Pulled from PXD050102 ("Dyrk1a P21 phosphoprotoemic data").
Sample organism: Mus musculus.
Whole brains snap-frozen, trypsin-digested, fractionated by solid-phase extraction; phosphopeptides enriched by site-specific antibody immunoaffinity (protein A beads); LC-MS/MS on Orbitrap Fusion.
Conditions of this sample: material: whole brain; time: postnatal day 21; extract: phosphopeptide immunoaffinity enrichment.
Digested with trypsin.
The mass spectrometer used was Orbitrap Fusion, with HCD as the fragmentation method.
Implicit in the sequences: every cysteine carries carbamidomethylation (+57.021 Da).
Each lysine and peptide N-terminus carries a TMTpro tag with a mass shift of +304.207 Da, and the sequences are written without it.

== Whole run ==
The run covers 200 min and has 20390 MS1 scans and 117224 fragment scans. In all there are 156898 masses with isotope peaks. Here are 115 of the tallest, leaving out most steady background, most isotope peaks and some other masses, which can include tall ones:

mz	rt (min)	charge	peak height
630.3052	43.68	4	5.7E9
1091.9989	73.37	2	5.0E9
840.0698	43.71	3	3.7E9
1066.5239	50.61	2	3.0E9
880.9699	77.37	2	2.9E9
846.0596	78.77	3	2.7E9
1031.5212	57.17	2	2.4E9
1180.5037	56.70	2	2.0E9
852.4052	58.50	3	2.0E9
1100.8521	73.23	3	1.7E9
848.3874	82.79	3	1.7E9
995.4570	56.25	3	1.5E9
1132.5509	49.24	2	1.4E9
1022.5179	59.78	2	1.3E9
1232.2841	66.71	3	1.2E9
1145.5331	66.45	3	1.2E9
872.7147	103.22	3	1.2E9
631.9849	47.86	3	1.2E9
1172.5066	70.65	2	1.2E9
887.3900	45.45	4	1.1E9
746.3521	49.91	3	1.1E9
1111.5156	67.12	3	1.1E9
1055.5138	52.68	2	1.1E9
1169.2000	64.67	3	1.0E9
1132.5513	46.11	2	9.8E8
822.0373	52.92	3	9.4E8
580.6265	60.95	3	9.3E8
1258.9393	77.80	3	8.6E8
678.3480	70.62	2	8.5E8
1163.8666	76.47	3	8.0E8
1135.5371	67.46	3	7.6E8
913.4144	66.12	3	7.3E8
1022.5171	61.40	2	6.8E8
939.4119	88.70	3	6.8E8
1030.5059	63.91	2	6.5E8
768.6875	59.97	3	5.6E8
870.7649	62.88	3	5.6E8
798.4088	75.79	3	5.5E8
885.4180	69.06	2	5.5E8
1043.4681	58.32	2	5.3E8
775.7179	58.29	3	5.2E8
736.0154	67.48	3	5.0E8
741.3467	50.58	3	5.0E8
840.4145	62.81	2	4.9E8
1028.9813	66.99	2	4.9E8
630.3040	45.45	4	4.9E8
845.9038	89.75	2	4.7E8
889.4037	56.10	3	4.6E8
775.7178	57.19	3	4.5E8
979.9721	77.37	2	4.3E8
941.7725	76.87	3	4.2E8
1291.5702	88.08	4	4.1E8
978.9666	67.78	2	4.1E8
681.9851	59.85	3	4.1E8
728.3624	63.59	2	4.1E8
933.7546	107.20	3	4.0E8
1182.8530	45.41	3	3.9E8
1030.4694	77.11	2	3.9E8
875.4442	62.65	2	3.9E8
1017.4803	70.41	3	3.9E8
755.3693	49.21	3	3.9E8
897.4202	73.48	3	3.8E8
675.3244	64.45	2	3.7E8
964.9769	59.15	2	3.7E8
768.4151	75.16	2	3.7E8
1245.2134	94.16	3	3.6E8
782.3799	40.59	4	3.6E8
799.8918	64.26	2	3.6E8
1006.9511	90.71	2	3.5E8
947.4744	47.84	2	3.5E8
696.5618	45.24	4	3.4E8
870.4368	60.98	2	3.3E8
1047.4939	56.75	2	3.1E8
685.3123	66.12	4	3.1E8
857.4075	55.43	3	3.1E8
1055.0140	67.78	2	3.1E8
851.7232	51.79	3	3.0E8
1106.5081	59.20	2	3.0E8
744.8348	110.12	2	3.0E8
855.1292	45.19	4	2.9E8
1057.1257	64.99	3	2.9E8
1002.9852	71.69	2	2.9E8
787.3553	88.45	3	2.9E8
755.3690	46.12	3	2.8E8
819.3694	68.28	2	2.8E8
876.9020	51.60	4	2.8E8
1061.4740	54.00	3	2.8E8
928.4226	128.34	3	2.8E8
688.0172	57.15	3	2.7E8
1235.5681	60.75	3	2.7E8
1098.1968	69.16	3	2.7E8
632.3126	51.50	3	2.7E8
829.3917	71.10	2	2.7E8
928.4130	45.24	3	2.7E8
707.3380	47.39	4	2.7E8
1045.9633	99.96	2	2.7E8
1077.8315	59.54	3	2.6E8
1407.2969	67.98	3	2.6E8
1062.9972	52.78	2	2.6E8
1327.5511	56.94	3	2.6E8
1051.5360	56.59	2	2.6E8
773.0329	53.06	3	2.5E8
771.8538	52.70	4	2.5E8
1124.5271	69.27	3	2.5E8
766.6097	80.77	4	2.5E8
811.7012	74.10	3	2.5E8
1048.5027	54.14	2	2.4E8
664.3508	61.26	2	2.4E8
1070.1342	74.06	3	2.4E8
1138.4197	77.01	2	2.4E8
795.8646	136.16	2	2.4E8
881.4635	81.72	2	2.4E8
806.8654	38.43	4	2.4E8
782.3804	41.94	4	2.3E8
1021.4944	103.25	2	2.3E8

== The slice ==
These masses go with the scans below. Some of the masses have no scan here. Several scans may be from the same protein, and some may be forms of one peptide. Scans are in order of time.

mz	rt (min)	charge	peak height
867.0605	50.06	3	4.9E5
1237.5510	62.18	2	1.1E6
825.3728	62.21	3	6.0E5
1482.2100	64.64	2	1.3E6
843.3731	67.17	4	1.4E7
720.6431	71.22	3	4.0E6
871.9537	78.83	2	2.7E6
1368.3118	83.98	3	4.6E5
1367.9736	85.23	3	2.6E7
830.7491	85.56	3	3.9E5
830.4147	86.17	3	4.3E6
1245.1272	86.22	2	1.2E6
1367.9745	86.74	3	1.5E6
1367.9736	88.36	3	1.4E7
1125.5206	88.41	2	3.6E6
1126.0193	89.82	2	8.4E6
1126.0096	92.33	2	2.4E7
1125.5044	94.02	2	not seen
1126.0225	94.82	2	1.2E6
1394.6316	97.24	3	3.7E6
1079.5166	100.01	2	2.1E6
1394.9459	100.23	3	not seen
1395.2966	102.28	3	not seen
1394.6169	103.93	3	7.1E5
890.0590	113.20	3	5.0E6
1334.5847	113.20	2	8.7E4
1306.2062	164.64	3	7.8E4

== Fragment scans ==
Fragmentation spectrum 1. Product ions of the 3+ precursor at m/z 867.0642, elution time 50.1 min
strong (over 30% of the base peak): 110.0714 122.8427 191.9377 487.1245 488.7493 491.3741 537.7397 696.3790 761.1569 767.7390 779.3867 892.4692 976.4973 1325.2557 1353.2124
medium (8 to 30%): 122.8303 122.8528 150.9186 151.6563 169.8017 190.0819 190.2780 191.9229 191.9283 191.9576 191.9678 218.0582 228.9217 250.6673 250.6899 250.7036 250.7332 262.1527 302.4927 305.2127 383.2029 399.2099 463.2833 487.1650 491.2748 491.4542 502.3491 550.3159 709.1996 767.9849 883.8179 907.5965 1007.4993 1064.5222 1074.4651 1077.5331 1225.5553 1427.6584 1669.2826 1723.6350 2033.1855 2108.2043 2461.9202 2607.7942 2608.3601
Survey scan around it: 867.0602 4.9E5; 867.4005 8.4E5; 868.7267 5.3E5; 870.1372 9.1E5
Matches:
  SASGGDLN[Deamidated]GCVTTPNS[Phospho]PSLHSR 0.90
From: Protein cordon-bleu (Cobl, Q5NBX1)
Peak annotations: 262.1527 y2 | 399.2099 y3 | 696.3790 y6 | 1074.4651 y9 | 537.7397 y9(2+) | 463.2833 b2 | 550.3159 b3 | 779.3867 b6 | 892.4692 b7 | 1007.4993 b8 | 1064.5222 b9 | 383.2029 y7-H3PO4(2+) | 976.4973 y9-H3PO4 | 488.7493 y9-H3PO4(2+) | 110.0714 imm(H) | 305.2127 cleaved tag

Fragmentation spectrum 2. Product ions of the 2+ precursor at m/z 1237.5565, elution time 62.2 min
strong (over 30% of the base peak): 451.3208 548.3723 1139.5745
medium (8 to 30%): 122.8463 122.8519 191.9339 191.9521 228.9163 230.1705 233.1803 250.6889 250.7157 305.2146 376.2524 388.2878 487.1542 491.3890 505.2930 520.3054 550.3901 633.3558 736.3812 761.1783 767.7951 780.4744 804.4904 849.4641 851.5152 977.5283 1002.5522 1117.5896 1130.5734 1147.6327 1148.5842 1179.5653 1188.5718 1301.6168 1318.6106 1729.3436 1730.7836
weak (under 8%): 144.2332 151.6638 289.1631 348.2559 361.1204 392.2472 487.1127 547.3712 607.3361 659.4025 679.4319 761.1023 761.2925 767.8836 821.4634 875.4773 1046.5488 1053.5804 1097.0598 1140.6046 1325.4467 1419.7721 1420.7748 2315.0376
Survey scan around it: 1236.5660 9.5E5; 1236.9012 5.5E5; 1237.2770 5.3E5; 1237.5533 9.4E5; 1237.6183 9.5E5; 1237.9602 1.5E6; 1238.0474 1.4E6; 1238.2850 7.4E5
Matches:
  SQSELQS[Phospho]DDS[Phospho]EGAQPK 0.99
From: Protein unc-13 homolog C (Unc13c, Q8K0T7)
Peak annotations: 451.3208 y1 | 548.3723 y2 | 804.4904 y5 | 392.2472 b1 | 520.3054 b2 | 607.3361 b3 | 736.3812 b4 | 849.4641 b5 | 977.5283 b6 | 659.4025 y3-NH3 | 1002.5522 y7-H3PO4 | 1117.5896 y8-H3PO4 | 1046.5488 b7-H3PO4 | 1188.5718 precursor-H3PO4(2+) | 305.2146 cleaved tag

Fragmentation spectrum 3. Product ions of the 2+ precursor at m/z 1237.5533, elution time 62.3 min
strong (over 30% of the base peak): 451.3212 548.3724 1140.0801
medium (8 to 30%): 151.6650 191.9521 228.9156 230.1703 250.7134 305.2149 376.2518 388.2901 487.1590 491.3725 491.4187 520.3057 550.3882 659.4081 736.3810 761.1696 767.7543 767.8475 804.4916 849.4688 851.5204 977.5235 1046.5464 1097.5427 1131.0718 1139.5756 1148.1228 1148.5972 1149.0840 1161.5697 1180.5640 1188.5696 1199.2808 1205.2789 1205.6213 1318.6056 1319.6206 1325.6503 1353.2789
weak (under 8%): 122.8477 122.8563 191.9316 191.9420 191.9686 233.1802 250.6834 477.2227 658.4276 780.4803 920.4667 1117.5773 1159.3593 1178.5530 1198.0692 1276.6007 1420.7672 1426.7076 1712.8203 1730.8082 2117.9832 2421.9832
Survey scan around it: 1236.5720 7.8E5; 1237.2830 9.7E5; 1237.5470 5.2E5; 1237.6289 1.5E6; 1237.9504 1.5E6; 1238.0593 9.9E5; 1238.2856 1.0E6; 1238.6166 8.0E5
The same precursor as scan 2 and at about the same time. Shared peaks include that scan's b2, b4, b5, b6, y1, y2 and y5.
Matches:
  SQSELQS[Phospho]DDS[Phospho]EGAQPK 0.99
From: Protein unc-13 homolog C (Unc13c, Q8K0T7)
Peak annotations: 451.3212 y1 | 548.3724 y2 | 804.4916 y5 | 520.3057 b2 | 736.3810 b4 | 849.4688 b5 | 977.5235 b6 | 659.4081 y3-NH3 | 1117.5773 y8-H3PO4 | 1046.5464 b7-H3PO4 | 1161.5697 b8-H3PO4 | 1276.6007 b9-H3PO4 | 1188.5696 precursor-H3PO4(2+) | 305.2149 cleaved tag

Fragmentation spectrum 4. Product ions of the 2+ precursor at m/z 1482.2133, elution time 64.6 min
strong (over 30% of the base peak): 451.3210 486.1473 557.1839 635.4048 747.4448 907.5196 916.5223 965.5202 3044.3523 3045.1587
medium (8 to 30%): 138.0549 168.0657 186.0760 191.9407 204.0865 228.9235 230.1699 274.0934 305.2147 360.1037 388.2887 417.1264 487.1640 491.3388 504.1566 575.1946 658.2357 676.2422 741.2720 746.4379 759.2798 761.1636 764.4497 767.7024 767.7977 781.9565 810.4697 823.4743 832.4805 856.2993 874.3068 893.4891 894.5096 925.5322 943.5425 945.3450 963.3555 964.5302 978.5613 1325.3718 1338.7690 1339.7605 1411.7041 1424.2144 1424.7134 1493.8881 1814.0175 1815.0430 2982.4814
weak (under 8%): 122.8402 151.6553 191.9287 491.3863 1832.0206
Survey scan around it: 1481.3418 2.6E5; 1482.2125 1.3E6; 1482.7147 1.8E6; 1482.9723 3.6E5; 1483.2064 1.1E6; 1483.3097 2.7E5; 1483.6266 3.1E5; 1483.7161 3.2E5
Matches: no peptide assigned

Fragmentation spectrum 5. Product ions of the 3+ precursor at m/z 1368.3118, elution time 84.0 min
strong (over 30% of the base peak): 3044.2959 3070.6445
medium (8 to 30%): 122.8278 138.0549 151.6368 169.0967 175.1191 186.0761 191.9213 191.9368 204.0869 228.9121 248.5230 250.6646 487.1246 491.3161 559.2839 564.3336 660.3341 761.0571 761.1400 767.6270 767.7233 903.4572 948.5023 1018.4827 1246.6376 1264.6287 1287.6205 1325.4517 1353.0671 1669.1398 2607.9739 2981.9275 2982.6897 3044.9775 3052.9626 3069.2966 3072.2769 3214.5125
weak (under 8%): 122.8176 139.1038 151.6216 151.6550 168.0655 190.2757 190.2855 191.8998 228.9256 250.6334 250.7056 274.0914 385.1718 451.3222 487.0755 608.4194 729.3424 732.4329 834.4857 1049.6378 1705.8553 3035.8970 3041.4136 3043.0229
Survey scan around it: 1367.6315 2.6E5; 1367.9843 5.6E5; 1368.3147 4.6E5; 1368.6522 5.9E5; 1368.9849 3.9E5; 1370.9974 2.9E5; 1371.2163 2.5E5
Matches:
  SATPATDGSATPATDGSVTPATDGSIT[Phospho]PATDGSVTPATDR as its M+1 isotope 0.35
  SATPATDGSATPATDGSVT[Phospho]PATDGSITPATDGSVTPATDR as its M+1 isotope 0.20
  SATPATDGSATPATDGSVTPATDGS[Phospho]ITPATDGSVTPATDR as its M+1 isotope 0.10
  SATPATDGSATPATDGS[Phospho]VTPATDGSITPATDGSVTPATDR as its M+1 isotope 0.10
  another sequence or form 0.25
From: CaM kinase-like vesicle-associated protein (Camkv, Q3UHL1), if the peptide is right
Peak annotations (first sequence): 175.1191 y1 | 559.2839 y5 | 660.3341 y6 | 903.4572 y9 | 1018.4827 y10 | 1287.6205 y13 | 564.3336 b3 | 732.4329 b5 | 948.5023 b7 | 1264.6287 b11 | 1246.6376 b11-H2O

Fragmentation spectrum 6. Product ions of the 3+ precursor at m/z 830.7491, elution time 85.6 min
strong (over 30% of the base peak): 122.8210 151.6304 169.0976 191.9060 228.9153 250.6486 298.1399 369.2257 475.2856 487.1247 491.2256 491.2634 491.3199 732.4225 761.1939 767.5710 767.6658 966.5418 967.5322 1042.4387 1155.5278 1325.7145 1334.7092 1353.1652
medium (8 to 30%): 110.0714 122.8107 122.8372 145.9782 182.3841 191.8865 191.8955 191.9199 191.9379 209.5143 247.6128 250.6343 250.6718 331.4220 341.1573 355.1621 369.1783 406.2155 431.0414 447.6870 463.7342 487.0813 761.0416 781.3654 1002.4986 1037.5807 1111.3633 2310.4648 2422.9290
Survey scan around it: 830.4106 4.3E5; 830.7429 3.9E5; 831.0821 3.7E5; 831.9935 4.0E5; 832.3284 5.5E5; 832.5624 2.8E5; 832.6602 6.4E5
Matches:
  TS[Phospho]PEQDLPAEAPTATVQPPR as its M+1 isotope 0.75
  another sequence or form 0.25
From: Transporter (Slc6a5, B2RXV9), if the peptide is right
Peak annotations: 369.2257 y3 | 966.5418 y9 | 1037.5807 y10 | 1334.7092 y13 | 1042.4387 b6 | 1155.5278 b7 | 475.2856 b2-H3PO4

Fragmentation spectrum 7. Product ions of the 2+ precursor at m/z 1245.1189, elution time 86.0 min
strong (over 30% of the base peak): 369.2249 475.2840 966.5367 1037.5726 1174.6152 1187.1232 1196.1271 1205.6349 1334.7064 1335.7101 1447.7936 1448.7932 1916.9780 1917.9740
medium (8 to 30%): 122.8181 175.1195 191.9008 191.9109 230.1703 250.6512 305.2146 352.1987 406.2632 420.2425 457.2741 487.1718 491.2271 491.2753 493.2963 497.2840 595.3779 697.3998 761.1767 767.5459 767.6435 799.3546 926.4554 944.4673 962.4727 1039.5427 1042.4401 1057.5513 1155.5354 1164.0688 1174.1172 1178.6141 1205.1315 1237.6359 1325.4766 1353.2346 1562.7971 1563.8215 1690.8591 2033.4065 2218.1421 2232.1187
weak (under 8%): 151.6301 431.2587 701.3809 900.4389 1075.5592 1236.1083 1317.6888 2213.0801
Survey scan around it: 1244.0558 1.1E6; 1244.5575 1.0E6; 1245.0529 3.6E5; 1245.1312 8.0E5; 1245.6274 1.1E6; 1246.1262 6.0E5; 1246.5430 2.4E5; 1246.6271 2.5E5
Matches:
  TS[Phospho]PEQDLPAEAPTATVQPPR 0.99
From: Transporter (Slc6a5, B2RXV9)
Peak annotations: 175.1195 y1 | 369.2249 y3 | 497.2840 y4 | 697.3998 y6 | 966.5367 y9 | 1037.5726 y10 | 1334.7064 y13 | 1447.7936 y14 | 1690.8591 y16 | 1916.9780 y18 | 406.2632 b1 | 799.3546 b4 | 1042.4401 b6 | 1155.5354 b7 | 352.1987 y3-NH3 | 1317.6888 y13-NH3 | 475.2840 b2-H3PO4 | 701.3809 b4-H3PO4 | 944.4673 b6-H3PO4 | 1057.5513 b7-H3PO4 | 1196.1271 precursor-H3PO4(2+) | 1236.1083 precursor-H2O(2+) | 305.2146 cleaved tag | 1335.7101 y13 M+1 | 1448.7932 y14 M+1 | 1917.9740 y18 M+1

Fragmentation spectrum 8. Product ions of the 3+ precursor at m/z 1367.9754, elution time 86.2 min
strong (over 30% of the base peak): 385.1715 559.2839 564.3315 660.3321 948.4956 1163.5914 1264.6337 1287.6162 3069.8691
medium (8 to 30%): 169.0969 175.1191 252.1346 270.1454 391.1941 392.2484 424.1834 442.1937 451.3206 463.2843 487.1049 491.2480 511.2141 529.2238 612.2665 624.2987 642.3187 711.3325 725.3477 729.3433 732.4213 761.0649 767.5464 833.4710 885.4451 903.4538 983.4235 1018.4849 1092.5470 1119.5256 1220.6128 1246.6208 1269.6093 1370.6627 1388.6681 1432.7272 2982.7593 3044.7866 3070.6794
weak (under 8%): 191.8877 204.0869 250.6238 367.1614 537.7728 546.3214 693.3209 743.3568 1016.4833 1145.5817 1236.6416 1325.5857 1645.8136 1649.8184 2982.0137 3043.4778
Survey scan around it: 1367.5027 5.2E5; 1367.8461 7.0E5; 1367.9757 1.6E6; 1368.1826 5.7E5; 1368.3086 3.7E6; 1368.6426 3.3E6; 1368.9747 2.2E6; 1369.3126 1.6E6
Matches:
  SATPATDGSATPATDGSVT[Phospho]PATDGSITPATDGSVTPATDR 0.50
  SATPATDGSATPATDGS[Phospho]VTPATDGSITPATDGSVTPATDR 0.25
  SATPATDGSATPATDGSVTPAT[Phospho]DGSITPATDGSVTPATDR 0.10
  SATPATDGSATPAT[Phospho]DGSVTPATDGSITPATDGSVTPATDR 0.05
From: CaM kinase-like vesicle-associated protein (Camkv, Q3UHL1)
Peak annotations (first sequence): 175.1191 y1 | 391.1941 y3 | 559.2839 y5 | 660.3321 y6 | 903.4538 y9 | 1018.4849 y10 | 1119.5256 y11 | 1287.6162 y13 | 1388.6681 y14 | 1645.8136 y17 | 392.2484 b1 | 463.2843 b2 | 564.3315 b3 | 732.4213 b5 | 833.4710 b6 | 948.4956 b7 | 1092.5470 b9 | 1163.5914 b10 | 1264.6337 b11 | 1432.7272 b13 | 642.3187 y6-H2O | 885.4451 y9-H2O | 1269.6093 y13-H2O | 1370.6627 y14-H2O | 546.3214 b3-H2O | 1145.5817 b10-H2O | 1246.6208 b11-H2O | 1236.6416 a11 | 169.0969 PA internal | 252.1346 ATP-H2O internal | 270.1454 ATP internal | 385.1715 PATD internal | 442.1937 PATDG internal | 529.2238 PATDGS internal

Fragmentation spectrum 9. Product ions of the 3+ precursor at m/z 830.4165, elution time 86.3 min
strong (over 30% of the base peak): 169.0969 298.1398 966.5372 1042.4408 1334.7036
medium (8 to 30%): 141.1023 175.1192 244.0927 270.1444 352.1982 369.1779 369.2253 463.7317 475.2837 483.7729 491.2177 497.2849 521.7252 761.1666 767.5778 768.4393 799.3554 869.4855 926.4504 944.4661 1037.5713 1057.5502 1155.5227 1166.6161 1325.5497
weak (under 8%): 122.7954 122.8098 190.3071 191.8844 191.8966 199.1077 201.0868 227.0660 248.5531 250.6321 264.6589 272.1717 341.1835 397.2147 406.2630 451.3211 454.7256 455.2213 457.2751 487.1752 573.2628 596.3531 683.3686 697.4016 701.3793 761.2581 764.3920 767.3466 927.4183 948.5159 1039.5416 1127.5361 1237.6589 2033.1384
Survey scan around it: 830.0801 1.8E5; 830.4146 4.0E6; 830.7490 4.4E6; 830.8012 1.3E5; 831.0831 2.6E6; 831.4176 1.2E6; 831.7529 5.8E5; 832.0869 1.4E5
Same neutral mass as scan 7, at another charge and at about the same time. Shared peaks include scan 7's b7, y1, y3, y4, y6, y9, y10 and y13.
Matches:
  TS[Phospho]PEQDLPAEAPTATVQPPR 0.99
From: Transporter (Slc6a5, B2RXV9)
Peak annotations: 175.1192 y1 | 272.1717 y2 | 369.2253 y3 | 497.2849 y4 | 596.3531 y5 | 697.4016 y6 | 768.4393 y7 | 869.4855 y8 | 966.5372 y9 | 483.7729 y9(2+) | 1037.5713 y10 | 1166.6161 y11 | 1237.6589 y12 | 1334.7036 y13 | 406.2630 b1 | 573.2628 b2 | 799.3554 b4 | 927.4183 b5 | 1042.4408 b6 | 1155.5227 b7 | 352.1982 y3-NH3 | 948.5159 y9-H2O | 475.2837 b2-H3PO4 | 701.3793 b4-H3PO4 | 944.4661 b6-H3PO4 | 1057.5502 b7-H3PO4 | 1127.5361 a7 | 141.1023 PA-CO internal | 169.0969 PA internal | 199.1077 PT internal | 201.0868 AE internal | 244.0927 QD internal | 270.1444 APT internal | 298.1398 PAE internal | 341.1835 APTA internal | 369.1779 PAEA internal

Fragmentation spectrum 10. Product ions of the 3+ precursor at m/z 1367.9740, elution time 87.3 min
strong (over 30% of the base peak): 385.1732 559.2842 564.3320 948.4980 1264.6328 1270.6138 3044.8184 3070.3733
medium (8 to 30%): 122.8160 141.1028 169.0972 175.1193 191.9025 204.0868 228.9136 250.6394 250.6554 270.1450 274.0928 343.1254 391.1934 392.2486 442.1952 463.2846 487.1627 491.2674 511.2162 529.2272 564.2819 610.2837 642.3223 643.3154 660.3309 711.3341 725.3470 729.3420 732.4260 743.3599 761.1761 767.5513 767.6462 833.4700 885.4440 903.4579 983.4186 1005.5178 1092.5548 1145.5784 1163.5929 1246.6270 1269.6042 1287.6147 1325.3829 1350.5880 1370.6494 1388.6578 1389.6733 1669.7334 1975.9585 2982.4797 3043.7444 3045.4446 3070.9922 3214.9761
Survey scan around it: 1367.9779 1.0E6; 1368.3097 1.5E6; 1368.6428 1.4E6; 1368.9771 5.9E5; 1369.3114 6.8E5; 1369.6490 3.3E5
Matches:
  SATPATDGSATPATDGSVT[Phospho]PATDGSITPATDGSVTPATDR 0.20
  SATPATDGSATPATDGSVTPATDGS[Phospho]ITPATDGSVTPATDR 0.15
  SATPATDGSATPATDGSVTPATDGSITPATDGS[Phospho]VTPATDR 0.10
  SATPATDGSATPATDGS[Phospho]VTPATDGSITPATDGSVTPATDR 0.10
  another sequence or form 0.45
From: CaM kinase-like vesicle-associated protein (Camkv, Q3UHL1), if the peptide is right
Peak annotations (first sequence): 175.1193 y1 | 391.1934 y3 | 559.2842 y5 | 660.3309 y6 | 903.4579 y9 | 1287.6147 y13 | 1388.6578 y14 | 392.2486 b1 | 463.2846 b2 | 564.3320 b3 | 732.4260 b5 | 833.4700 b6 | 948.4980 b7 | 1005.5178 b8 | 1092.5548 b9 | 1163.5929 b10 | 1264.6328 b11 | 642.3223 y6-H2O | 885.4440 y9-H2O | 1269.6042 y13-H2O | 1370.6494 y14-H2O | 1145.5784 b10-H2O | 1246.6270 b11-H2O | 141.1028 PA-CO internal | 169.0972 PA internal | 270.1450 ATP internal | 385.1732 PATD internal | 442.1952 PATDG internal | 529.2272 PATDGS internal | 1270.6138 y13-H2O M+1

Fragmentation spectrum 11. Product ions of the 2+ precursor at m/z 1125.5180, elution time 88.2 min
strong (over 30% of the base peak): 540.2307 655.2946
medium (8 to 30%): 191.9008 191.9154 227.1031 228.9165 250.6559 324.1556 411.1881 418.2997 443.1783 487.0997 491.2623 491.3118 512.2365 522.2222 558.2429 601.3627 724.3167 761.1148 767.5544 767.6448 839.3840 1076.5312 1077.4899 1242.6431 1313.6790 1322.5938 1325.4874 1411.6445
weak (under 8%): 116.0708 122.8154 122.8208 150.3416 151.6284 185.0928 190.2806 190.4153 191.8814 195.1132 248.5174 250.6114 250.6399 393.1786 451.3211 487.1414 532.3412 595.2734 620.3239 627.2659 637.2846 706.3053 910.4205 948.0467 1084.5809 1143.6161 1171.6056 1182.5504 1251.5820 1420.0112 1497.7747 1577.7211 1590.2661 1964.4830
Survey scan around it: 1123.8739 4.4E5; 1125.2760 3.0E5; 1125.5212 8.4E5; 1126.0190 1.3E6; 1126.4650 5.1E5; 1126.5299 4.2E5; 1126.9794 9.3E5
Matches:
  LGGS[Phospho]PTNGNSAAPSPPESEP 0.75
  LGGSPT[Phospho]NGNSAAPSPPESEP 0.20
From: Diphosphoinositol polyphosphate phosphohydrolase 3-alpha (Nudt10, P0C027)
Peak annotations (first sequence): 116.0708 y1 | 558.2429 y5 | 655.2946 y6 | 839.3840 y8 | 910.4205 y9 | 418.2997 b1 | 532.3412 b3 | 1182.5504 b9 | 1411.6445 b12 | 227.1031 y2-H2O | 443.1783 y4-H2O | 540.2307 y5-H2O | 637.2846 y6-H2O | 724.3167 y7-H2O | 601.3627 b4-H3PO4 | 1084.5809 b9-H3PO4 | 1171.6056 b10-H3PO4 | 1251.5820 b10-H2O | 1242.6431 b11-H3PO4 | 1313.6790 b12-H3PO4 | 1497.7747 b14-H3PO4 | 1577.7211 b14-H2O | 1076.5312 precursor-H3PO4(2+) | 185.0928 PS internal | 195.1132 PP internal | 324.1556 PPE internal | 411.1881 SPPE internal | 595.2734 PSPPES internal

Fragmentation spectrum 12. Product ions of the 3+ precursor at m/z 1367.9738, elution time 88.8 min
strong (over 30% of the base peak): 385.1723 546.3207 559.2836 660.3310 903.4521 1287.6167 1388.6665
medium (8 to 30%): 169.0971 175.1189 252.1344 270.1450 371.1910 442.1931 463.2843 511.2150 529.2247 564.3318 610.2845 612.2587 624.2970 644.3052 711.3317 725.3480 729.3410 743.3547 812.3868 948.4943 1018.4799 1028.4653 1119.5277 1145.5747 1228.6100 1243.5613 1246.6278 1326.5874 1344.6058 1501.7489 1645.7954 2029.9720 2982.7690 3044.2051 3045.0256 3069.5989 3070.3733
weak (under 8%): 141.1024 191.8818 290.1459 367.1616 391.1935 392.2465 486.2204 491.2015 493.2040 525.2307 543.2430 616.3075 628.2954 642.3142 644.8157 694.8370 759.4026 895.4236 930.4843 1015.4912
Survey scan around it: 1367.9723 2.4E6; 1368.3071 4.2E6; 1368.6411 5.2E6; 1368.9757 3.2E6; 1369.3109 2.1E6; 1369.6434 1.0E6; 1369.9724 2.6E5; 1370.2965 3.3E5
Matches:
  SAT[Phospho]PATDGSATPATDGSVTPATDGSITPATDGSVTPATDR 0.98
From: CaM kinase-like vesicle-associated protein (Camkv, Q3UHL1)
Peak annotations: 175.1189 y1 | 290.1459 y2 | 391.1935 y3 | 559.2836 y5 | 660.3310 y6 | 759.4026 y7 | 903.4521 y9 | 1018.4799 y10 | 1119.5277 y11 | 1287.6167 y13 | 1388.6665 y14 | 694.8370 y14(2+) | 1501.7489 y15 | 1645.7954 y17 | 2029.9720 y21 | 1015.4912 y21(2+) | 392.2465 b1 | 463.2843 b2 | 812.3868 b5 | 1028.4653 b7 | 1243.5613 b10 | 1344.6058 b11 | 642.3142 y6-H2O | 546.3207 b3-H3PO4 | 895.4236 b6-H2O | 930.4843 b7-H3PO4 | 1145.5747 b10-H3PO4 | 1246.6278 b11-H3PO4 | 1326.5874 b11-H2O | 616.3075 a3 | 141.1024 PA-CO internal | 169.0971 PA internal | 252.1344 PAT-H2O internal | 270.1450 PAT internal | 371.1910 TPAT internal | 385.1723 PATD internal | 442.1931 PATDG internal | 529.2247 PATDGS internal

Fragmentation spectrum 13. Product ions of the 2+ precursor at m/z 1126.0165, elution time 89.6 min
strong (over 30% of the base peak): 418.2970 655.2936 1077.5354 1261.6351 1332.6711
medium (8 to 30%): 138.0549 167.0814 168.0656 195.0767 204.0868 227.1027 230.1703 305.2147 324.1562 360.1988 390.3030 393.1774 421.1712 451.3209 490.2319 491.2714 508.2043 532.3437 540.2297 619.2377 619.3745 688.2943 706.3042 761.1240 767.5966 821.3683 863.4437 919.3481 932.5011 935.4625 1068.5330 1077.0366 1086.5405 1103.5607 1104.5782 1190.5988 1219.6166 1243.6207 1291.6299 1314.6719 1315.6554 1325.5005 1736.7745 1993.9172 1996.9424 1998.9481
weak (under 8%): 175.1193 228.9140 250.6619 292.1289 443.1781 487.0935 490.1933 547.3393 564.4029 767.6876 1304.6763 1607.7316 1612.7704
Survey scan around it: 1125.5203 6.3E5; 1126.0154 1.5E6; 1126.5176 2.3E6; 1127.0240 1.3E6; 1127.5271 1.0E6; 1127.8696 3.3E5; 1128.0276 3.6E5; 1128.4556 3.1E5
Matches:
  LGGSPTN[Deamidated]GNSAAPS[Phospho]PPESEP 0.90
From: Diphosphoinositol polyphosphate phosphohydrolase 3-alpha (Nudt10, P0C027)
Peak annotations: 655.2936 y6 | 919.3481 y8 | 418.2970 b1 | 532.3437 b3 | 619.3745 b4 | 932.5011 b7 | 1103.5607 b9 | 1190.5988 b10 | 1261.6351 b11 | 1332.6711 b12 | 227.1027 y2-H2O | 443.1781 y4-H2O | 540.2297 y5-H2O | 821.3683 y8-H3PO4 | 1086.5405 b9-NH3 | 1243.6207 b11-H2O | 1314.6719 b12-H2O | 1315.6554 b12-NH3 | 390.3030 a1 | 1304.6763 a12 | 324.1562 PPE internal | 305.2147 cleaved tag

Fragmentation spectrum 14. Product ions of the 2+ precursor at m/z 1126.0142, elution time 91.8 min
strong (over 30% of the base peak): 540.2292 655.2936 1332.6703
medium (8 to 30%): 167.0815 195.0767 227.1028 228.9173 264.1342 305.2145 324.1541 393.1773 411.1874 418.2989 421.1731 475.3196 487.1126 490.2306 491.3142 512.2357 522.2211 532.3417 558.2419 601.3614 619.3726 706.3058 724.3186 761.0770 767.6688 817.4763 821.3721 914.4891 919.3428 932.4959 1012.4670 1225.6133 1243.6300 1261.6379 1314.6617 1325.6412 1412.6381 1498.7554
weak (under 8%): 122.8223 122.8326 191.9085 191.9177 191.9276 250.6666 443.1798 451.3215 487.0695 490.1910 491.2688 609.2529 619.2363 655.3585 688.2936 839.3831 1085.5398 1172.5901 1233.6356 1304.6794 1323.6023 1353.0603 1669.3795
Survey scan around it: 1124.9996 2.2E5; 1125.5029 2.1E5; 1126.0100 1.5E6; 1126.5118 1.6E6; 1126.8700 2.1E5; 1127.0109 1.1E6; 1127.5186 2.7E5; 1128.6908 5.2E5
The same precursor as scan 13, but 2 min later. Shared peaks include scan 13's b1, b3, b4, b7, b11, b12, y6 and y8.
Matches:
  LGGSPTN[Deamidated]GNSAAPS[Phospho]PPESEP 0.90
From: Diphosphoinositol polyphosphate phosphohydrolase 3-alpha (Nudt10, P0C027)
Peak annotations: 558.2419 y5 | 655.2936 y6 | 919.3428 y8 | 418.2989 b1 | 475.3196 b2 | 532.3417 b3 | 619.3726 b4 | 817.4763 b6 | 932.4959 b7 | 1261.6379 b11 | 1332.6703 b12 | 227.1028 y2-H2O | 443.1798 y4-H2O | 540.2292 y5-H2O | 724.3186 y7-H3PO4 | 821.3721 y8-H3PO4 | 601.3614 b4-H2O | 914.4891 b7-H2O | 1172.5901 b10-H2O | 1243.6300 b11-H2O | 1314.6617 b12-H2O | 1498.7554 b14-H3PO4 | 1233.6356 a11 | 1304.6794 a12 | 324.1541 PPE internal | 411.1874 PPES internal | 305.2145 cleaved tag

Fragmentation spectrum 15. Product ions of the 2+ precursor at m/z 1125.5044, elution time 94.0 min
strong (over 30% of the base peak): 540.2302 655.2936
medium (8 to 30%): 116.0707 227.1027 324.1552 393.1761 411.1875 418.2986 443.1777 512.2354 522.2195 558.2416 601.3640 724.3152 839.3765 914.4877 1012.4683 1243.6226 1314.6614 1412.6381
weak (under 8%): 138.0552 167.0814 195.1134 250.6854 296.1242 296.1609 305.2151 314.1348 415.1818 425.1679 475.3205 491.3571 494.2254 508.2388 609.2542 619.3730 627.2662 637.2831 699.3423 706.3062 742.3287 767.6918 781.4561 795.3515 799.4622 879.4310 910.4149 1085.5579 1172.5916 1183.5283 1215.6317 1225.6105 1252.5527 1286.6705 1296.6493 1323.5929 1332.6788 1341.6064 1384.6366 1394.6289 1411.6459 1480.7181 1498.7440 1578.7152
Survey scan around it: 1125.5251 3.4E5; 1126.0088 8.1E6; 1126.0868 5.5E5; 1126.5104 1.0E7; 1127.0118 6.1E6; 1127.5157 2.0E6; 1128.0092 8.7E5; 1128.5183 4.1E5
Compared with scan 14, this peptide measures about 1.02 Da lighter. Recurring here: that scan's b1, b2, y5 and y6.
Matches:
  LGGS[Phospho]PTNGNSAAPSPPESEP 0.65
  LGGSPTNGNS[Phospho]AAPSPPESEP 0.25
  another sequence or form 0.10
From: Diphosphoinositol polyphosphate phosphohydrolase 3-alpha (Nudt10, P0C027)
Peak annotations (first sequence): 116.0707 y1 | 558.2416 y5 | 655.2936 y6 | 742.3287 y7 | 839.3765 y8 | 910.4149 y9 | 418.2986 b1 | 475.3205 b2 | 699.3423 b4 | 1411.6459 b12 | 227.1027 y2-H2O | 314.1348 y3-H2O | 443.1777 y4-H2O | 540.2302 y5-H2O | 637.2831 y6-H2O | 724.3152 y7-H2O | 601.3640 b4-H3PO4 | 799.4622 b6-H3PO4 | 879.4310 b6-H2O | 1252.5527 b10-NH3 | 1323.5929 b11-NH3 | 1394.6289 b12-NH3 | 1578.7152 b14-NH3 | 195.1134 PP internal | 324.1552 PPE internal | 411.1875 SPPE internal | 508.2388 PSPPE internal | 305.2151 cleaved tag

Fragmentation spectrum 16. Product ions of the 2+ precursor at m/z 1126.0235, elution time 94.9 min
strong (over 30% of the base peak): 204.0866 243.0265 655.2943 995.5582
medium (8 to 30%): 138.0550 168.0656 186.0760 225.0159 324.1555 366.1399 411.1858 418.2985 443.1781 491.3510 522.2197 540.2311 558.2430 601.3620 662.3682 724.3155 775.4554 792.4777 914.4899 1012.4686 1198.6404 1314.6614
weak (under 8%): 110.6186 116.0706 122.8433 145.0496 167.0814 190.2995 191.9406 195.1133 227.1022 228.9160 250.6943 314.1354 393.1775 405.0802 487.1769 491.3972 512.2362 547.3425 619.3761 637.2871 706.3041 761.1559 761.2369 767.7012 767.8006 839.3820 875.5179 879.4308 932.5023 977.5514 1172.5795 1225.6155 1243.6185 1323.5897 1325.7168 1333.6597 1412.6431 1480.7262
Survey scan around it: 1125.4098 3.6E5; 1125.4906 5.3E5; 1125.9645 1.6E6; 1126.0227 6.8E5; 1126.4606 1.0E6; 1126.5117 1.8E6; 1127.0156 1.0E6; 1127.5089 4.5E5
The same precursor as scan 13, but 5 min later. A modification may sit on another residue here, which would move the fragments between the two sites. Shared peaks include scan 13's b1, b4, b7 and y6.
Matches:
  LGGSPTN[Deamidated]GNS[Phospho]AAPSPPESEP 0.90
From: Diphosphoinositol polyphosphate phosphohydrolase 3-alpha (Nudt10, P0C027)
Peak annotations: 116.0706 y1 | 558.2430 y5 | 655.2943 y6 | 839.3820 y8 | 418.2985 b1 | 619.3761 b4 | 932.5023 b7 | 1412.6431 b12 | 227.1022 y2-H2O | 314.1354 y3-H2O | 443.1781 y4-H2O | 540.2311 y5-H2O | 637.2871 y6-H2O | 724.3155 y7-H2O | 601.3620 b4-H2O | 914.4899 b7-H2O | 1172.5795 b10-H3PO4 | 1243.6185 b11-H3PO4 | 1323.5897 b11-H2O | 1314.6614 b12-H3PO4 | 324.1555 PPE internal | 411.1858 SPPE internal

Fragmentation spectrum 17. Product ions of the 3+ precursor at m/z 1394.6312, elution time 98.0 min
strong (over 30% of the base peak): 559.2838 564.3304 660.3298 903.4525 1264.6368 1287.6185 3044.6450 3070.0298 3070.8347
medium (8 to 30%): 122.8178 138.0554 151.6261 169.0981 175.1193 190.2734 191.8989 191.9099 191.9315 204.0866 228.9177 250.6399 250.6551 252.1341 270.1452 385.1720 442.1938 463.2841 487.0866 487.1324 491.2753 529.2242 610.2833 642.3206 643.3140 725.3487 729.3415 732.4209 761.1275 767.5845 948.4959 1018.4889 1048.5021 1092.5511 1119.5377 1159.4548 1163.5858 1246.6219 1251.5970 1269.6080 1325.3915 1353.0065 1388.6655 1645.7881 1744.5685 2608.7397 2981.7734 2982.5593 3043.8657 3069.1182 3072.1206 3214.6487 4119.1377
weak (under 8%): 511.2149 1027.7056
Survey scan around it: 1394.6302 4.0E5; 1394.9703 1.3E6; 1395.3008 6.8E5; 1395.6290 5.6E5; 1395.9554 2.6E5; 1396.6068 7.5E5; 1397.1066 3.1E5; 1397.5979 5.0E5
Matches:
  SATPATDGSATPATDGS[Phospho]VT[Phospho]PATDGSITPATDGSVTPATDR 0.30
  SATPATDGSATPAT[Phospho]DGSVT[Phospho]PATDGSITPATDGSVTPATDR 0.20
  SATPATDGSATPATDGSVT[Phospho]PAT[Phospho]DGSITPATDGSVTPATDR 0.10
  SATPATDGSATPAT[Phospho]DGS[Phospho]VTPATDGSITPATDGSVTPATDR 0.10
  another sequence or form 0.30
From: CaM kinase-like vesicle-associated protein (Camkv, Q3UHL1), if the peptide is right
Peak annotations (first sequence): 175.1193 y1 | 559.2838 y5 | 660.3298 y6 | 903.4525 y9 | 1018.4889 y10 | 1119.5377 y11 | 1287.6185 y13 | 1388.6655 y14 | 463.2841 b2 | 564.3304 b3 | 732.4209 b5 | 948.4959 b7 | 1092.5511 b9 | 1163.5858 b10 | 1264.6368 b11 | 642.3206 y6-H2O | 1269.6080 y13-H2O | 1246.6219 b11-H2O | 169.0981 PA internal | 252.1341 ATP-H2O internal | 270.1452 ATP internal | 385.1720 PATD internal | 442.1938 PATDG internal | 529.2242 PATDGS internal

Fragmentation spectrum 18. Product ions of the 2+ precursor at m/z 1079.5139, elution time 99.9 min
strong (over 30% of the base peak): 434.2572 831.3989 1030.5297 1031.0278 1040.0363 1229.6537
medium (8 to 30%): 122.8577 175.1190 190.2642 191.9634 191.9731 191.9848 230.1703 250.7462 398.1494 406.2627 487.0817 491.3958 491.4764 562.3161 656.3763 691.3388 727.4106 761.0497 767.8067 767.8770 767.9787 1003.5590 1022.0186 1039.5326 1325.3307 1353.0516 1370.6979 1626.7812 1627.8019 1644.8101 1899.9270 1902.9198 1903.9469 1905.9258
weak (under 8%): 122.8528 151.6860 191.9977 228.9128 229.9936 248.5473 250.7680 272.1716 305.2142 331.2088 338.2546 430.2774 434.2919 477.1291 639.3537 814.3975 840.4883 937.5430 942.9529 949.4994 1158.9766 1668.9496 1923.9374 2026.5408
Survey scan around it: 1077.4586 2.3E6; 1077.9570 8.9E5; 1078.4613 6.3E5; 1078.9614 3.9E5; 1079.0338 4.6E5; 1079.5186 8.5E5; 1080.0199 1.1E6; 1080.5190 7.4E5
Matches:
  EPCGT[Phospho]PEYLAPEVVGR 0.99
From: CaM kinase-like vesicle-associated protein (Camkv, Q3UHL1)
Peak annotations: 175.1190 y1 | 331.2088 y3 | 430.2774 y4 | 656.3763 y6 | 727.4106 y7 | 840.4883 y8 | 1003.5590 y9 | 1229.6537 y11 | 434.2572 b1 | 691.3388 b3 | 1626.7812 y15-H3PO4 | 831.3989 b5-H3PO4 | 406.2627 a1 | 1030.5297 precursor-H3PO4(2+) | 305.2142 cleaved tag | 1031.0278 precursor-H3PO4(2+) M+1

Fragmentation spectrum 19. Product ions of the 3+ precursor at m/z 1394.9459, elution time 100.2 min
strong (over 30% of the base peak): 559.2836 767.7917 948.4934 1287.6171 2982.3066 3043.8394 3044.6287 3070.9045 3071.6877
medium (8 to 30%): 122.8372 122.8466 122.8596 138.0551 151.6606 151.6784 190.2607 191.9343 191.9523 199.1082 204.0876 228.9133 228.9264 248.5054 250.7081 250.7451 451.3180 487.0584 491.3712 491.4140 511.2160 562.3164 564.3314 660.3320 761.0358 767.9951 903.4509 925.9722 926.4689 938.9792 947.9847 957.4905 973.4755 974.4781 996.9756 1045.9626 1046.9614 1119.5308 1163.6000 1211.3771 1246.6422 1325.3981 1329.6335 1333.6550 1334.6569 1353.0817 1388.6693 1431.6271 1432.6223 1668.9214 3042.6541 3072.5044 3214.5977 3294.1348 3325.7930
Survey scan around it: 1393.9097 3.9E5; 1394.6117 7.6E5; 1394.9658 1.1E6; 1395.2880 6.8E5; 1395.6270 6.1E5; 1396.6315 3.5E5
Matches:
  SATPATDGSAT[Phospho]PATDGSVT[Phospho]PATDGSITPATDGSVTPATDR as its M+1 isotope 0.30
  SATPATDGSAT[Phospho]PATDGSVTPATDGS[Phospho]ITPATDGSVTPATDR as its M+1 isotope 0.15
  SATPATDGSAT[Phospho]PATDGS[Phospho]VTPATDGSITPATDGSVTPATDR as its M+1 isotope 0.10
  SATPATDGSAT[Phospho]PATDGSVTPAT[Phospho]DGSITPATDGSVTPATDR as its M+1 isotope 0.10
  another sequence or form 0.35
From: CaM kinase-like vesicle-associated protein (Camkv, Q3UHL1), if the peptide is right
Peak annotations (first sequence): 559.2836 y5 | 660.3320 y6 | 903.4509 y9 | 1119.5308 y11 | 1287.6171 y13 | 1388.6693 y14 | 564.3314 b3 | 948.4934 b7 | 1163.6000 b10 | 1246.6422 b11-H3PO4

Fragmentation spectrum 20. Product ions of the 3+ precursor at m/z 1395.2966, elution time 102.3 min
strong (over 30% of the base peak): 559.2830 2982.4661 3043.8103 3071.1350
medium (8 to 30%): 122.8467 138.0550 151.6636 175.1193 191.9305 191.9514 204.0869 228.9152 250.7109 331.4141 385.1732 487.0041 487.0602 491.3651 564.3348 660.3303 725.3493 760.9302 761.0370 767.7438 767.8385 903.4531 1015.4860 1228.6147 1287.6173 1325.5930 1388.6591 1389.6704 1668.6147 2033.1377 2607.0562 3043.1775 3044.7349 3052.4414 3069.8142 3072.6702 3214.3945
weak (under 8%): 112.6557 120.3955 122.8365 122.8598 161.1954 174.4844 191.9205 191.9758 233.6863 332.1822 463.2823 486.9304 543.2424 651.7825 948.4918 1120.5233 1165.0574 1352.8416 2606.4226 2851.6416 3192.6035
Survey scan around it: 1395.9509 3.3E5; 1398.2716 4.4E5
Matches:
  SATPATDGSAT[Phospho]PATDGSVT[Phospho]PATDGSITPATDGSVTPATDR as its M+2 isotope 0.20
  SATPATDGS[Phospho]AT[Phospho]PATDGSVTPATDGSITPATDGSVTPATDR as its M+2 isotope 0.15
  SATPATDGSAT[Phospho]PATDGS[Phospho]VTPATDGSITPATDGSVTPATDR as its M+2 isotope 0.10
  SATPATDGS[Phospho]ATPATDGSVT[Phospho]PATDGSITPATDGSVTPATDR as its M+2 isotope 0.10
  another sequence or form 0.45
From: CaM kinase-like vesicle-associated protein (Camkv, Q3UHL1), if the peptide is right
Peak annotations (first sequence): 175.1193 y1 | 559.2830 y5 | 660.3303 y6 | 903.4531 y9 | 1287.6173 y13 | 1388.6591 y14 | 1015.4860 y21(2+) | 463.2823 b2 | 564.3348 b3 | 948.4918 b7 | 1389.6704 y14 M+1

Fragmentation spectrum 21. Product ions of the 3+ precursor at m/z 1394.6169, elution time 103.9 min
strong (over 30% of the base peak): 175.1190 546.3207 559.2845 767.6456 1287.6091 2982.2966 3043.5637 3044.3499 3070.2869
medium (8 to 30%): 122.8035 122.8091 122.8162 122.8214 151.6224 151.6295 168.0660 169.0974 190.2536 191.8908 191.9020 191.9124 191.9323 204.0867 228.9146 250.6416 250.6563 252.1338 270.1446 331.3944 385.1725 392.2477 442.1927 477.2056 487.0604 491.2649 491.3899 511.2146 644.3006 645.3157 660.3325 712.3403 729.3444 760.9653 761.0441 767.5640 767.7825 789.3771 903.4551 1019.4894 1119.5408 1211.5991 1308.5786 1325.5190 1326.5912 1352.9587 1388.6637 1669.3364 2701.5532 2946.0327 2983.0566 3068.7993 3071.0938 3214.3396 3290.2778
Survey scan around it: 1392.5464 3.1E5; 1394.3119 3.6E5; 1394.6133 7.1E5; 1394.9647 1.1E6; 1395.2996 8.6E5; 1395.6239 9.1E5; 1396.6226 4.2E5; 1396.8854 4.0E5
Matches:
  SAT[Phospho]PATDGSAT[Phospho]PATDGSVTPATDGSITPATDGSVTPATDR 0.50
  SAT[Phospho]PATDGS[Phospho]ATPATDGSVTPATDGSITPATDGSVTPATDR 0.15
  SAT[Phospho]PAT[Phospho]DGSATPATDGSVTPATDGSITPATDGSVTPATDR 0.10
  SAT[Phospho]PATDGSATPATDGSVT[Phospho]PATDGSITPATDGSVTPATDR 0.05
  another sequence or form 0.20
From: CaM kinase-like vesicle-associated protein (Camkv, Q3UHL1), if the peptide is right
Peak annotations (first sequence): 175.1190 y1 | 559.2845 y5 | 660.3325 y6 | 903.4551 y9 | 1119.5408 y11 | 1287.6091 y13 | 1388.6637 y14 | 392.2477 b1 | 644.3006 b3 | 546.3207 b3-H3PO4 | 1326.5912 b11-H3PO4 | 252.1338 PAT-H2O internal | 270.1446 PAT internal | 385.1725 PATD internal | 442.1927 PATDG internal

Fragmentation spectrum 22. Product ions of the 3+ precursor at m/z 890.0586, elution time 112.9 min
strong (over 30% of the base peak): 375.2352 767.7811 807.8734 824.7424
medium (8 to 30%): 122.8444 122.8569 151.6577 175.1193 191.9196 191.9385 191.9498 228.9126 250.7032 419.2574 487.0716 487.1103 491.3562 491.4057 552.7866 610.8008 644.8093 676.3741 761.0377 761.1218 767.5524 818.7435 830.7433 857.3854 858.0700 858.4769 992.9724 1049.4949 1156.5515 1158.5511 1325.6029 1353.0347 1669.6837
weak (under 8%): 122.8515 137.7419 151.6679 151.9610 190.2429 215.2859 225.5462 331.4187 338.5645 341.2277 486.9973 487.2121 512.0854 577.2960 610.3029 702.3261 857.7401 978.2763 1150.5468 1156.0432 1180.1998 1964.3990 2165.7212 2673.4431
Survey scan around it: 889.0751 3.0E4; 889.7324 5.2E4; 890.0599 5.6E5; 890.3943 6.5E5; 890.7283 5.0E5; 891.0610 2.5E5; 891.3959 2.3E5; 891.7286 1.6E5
Matches:
  NAWLS[Phospho]PNDS[Phospho]DRELESDLSR 0.99
From: Protein unc-13 homolog C (Unc13c, Q8K0T7)
Peak annotations: 175.1193 y1 | 375.2352 y3 | 577.2960 y5 | 552.7866 y9(2+) | 610.3029 y10(2+) | 419.2574 b1 | 676.3741 b3 | 644.8093 y11-H3PO4(2+) | 702.3261 y12-H3PO4(2+) | 807.8734 y14-H3PO4(2+) | 858.4769 b5-H3PO4 | 610.8008 y10(2+) M+1

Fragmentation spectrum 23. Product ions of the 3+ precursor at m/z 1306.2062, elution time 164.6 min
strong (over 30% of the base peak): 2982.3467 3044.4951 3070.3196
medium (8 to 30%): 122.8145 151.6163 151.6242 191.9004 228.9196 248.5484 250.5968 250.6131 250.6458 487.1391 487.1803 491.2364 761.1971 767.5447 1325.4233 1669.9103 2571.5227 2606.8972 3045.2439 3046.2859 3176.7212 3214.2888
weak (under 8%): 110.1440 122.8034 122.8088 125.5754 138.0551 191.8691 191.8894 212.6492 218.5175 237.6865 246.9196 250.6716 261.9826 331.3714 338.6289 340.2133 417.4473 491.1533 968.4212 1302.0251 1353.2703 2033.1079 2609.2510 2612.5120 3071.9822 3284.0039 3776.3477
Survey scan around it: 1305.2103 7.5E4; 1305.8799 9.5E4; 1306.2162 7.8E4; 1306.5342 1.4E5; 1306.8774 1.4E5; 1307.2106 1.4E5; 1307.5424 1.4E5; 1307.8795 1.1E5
Matches: unassigned

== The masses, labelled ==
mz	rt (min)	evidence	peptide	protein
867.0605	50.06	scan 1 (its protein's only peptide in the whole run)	SASGGDLN[Deamidated]GCVTTPNS[Phospho]PSLHSR	Cobl (rests on one peptide)
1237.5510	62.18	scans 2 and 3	SQSELQS[Phospho]DDS[Phospho]EGAQPK	Unc13c
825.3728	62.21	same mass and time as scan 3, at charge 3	SQSELQS[Phospho]DDS[Phospho]EGAQPK	Unc13c
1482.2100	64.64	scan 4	not assigned	-
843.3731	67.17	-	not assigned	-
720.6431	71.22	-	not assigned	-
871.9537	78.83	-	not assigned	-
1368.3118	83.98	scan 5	SATPATDGSATPATDGSVTPATDGSIT[Phospho]PATDGSVTPATDR as its M+1 isotope (only a guess)	Camkv, if the peptide is right
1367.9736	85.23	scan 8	SATPATDGSATPATDGSVT[Phospho]PATDGSITPATDGSVTPATDR (site uncertain)	Camkv
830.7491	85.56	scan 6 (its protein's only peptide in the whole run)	TS[Phospho]PEQDLPAEAPTATVQPPR as its M+1 isotope (uncertain)	Slc6a5, if the peptide is right (rests on one peptide)
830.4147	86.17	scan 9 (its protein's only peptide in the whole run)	TS[Phospho]PEQDLPAEAPTATVQPPR	Slc6a5 (rests on one peptide)
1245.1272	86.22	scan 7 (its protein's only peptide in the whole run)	TS[Phospho]PEQDLPAEAPTATVQPPR	Slc6a5 (rests on one peptide)
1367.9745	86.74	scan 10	SATPATDGSATPATDGSVT[Phospho]PATDGSITPATDGSVTPATDR (only a guess)	Camkv, if the peptide is right
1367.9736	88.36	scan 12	SAT[Phospho]PATDGSATPATDGSVTPATDGSITPATDGSVTPATDR	Camkv
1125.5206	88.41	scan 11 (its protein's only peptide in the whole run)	LGGS[Phospho]PTNGNSAAPSPPESEP (site uncertain)	Nudt10 (rests on one peptide)
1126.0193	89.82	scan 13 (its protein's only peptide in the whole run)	LGGSPTN[Deamidated]GNSAAPS[Phospho]PPESEP	Nudt10 (rests on one peptide)
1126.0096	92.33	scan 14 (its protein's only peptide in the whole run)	LGGSPTN[Deamidated]GNSAAPS[Phospho]PPESEP	Nudt10 (rests on one peptide)
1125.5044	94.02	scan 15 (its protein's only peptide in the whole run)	LGGS[Phospho]PTNGNSAAPSPPESEP (site uncertain)	Nudt10 (rests on one peptide)
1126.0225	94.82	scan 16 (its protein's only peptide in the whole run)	LGGSPTN[Deamidated]GNS[Phospho]AAPSPPESEP	Nudt10 (rests on one peptide)
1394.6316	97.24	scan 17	SATPATDGSATPATDGS[Phospho]VT[Phospho]PATDGSITPATDGSVTPATDR (only a guess)	Camkv, if the peptide is right
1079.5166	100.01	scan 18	EPCGT[Phospho]PEYLAPEVVGR	Camkv
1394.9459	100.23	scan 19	SATPATDGSAT[Phospho]PATDGSVT[Phospho]PATDGSITPATDGSVTPATDR as its M+1 isotope (only a guess)	Camkv, if the peptide is right
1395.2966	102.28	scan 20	SATPATDGSAT[Phospho]PATDGSVT[Phospho]PATDGSITPATDGSVTPATDR as its M+2 isotope (only a guess)	Camkv, if the peptide is right
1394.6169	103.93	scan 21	SAT[Phospho]PATDGSAT[Phospho]PATDGSVTPATDGSITPATDGSVTPATDR (only a guess)	Camkv, if the peptide is right
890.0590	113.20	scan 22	NAWLS[Phospho]PNDS[Phospho]DRELESDLSR	Unc13c
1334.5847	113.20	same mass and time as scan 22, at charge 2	NAWLS[Phospho]PNDS[Phospho]DRELESDLSR	Unc13c
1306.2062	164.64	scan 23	not assigned	-

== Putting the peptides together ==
- Scans 2, 3 and 22: 2 peptides of Protein unc-13 homolog C (Unc13c, Q8K0T7). These scans cover residues 442-460 and 758-773 of its 2210 residues.
- Scans 8, 12 and 18: 2 peptides of CaM kinase-like vesicle-associated protein (Camkv, Q3UHL1). These scans cover residues 179-194 and 396-435 of its 512 residues. Scans 5, 10, 17, 19, 20 and 21 may belong here too.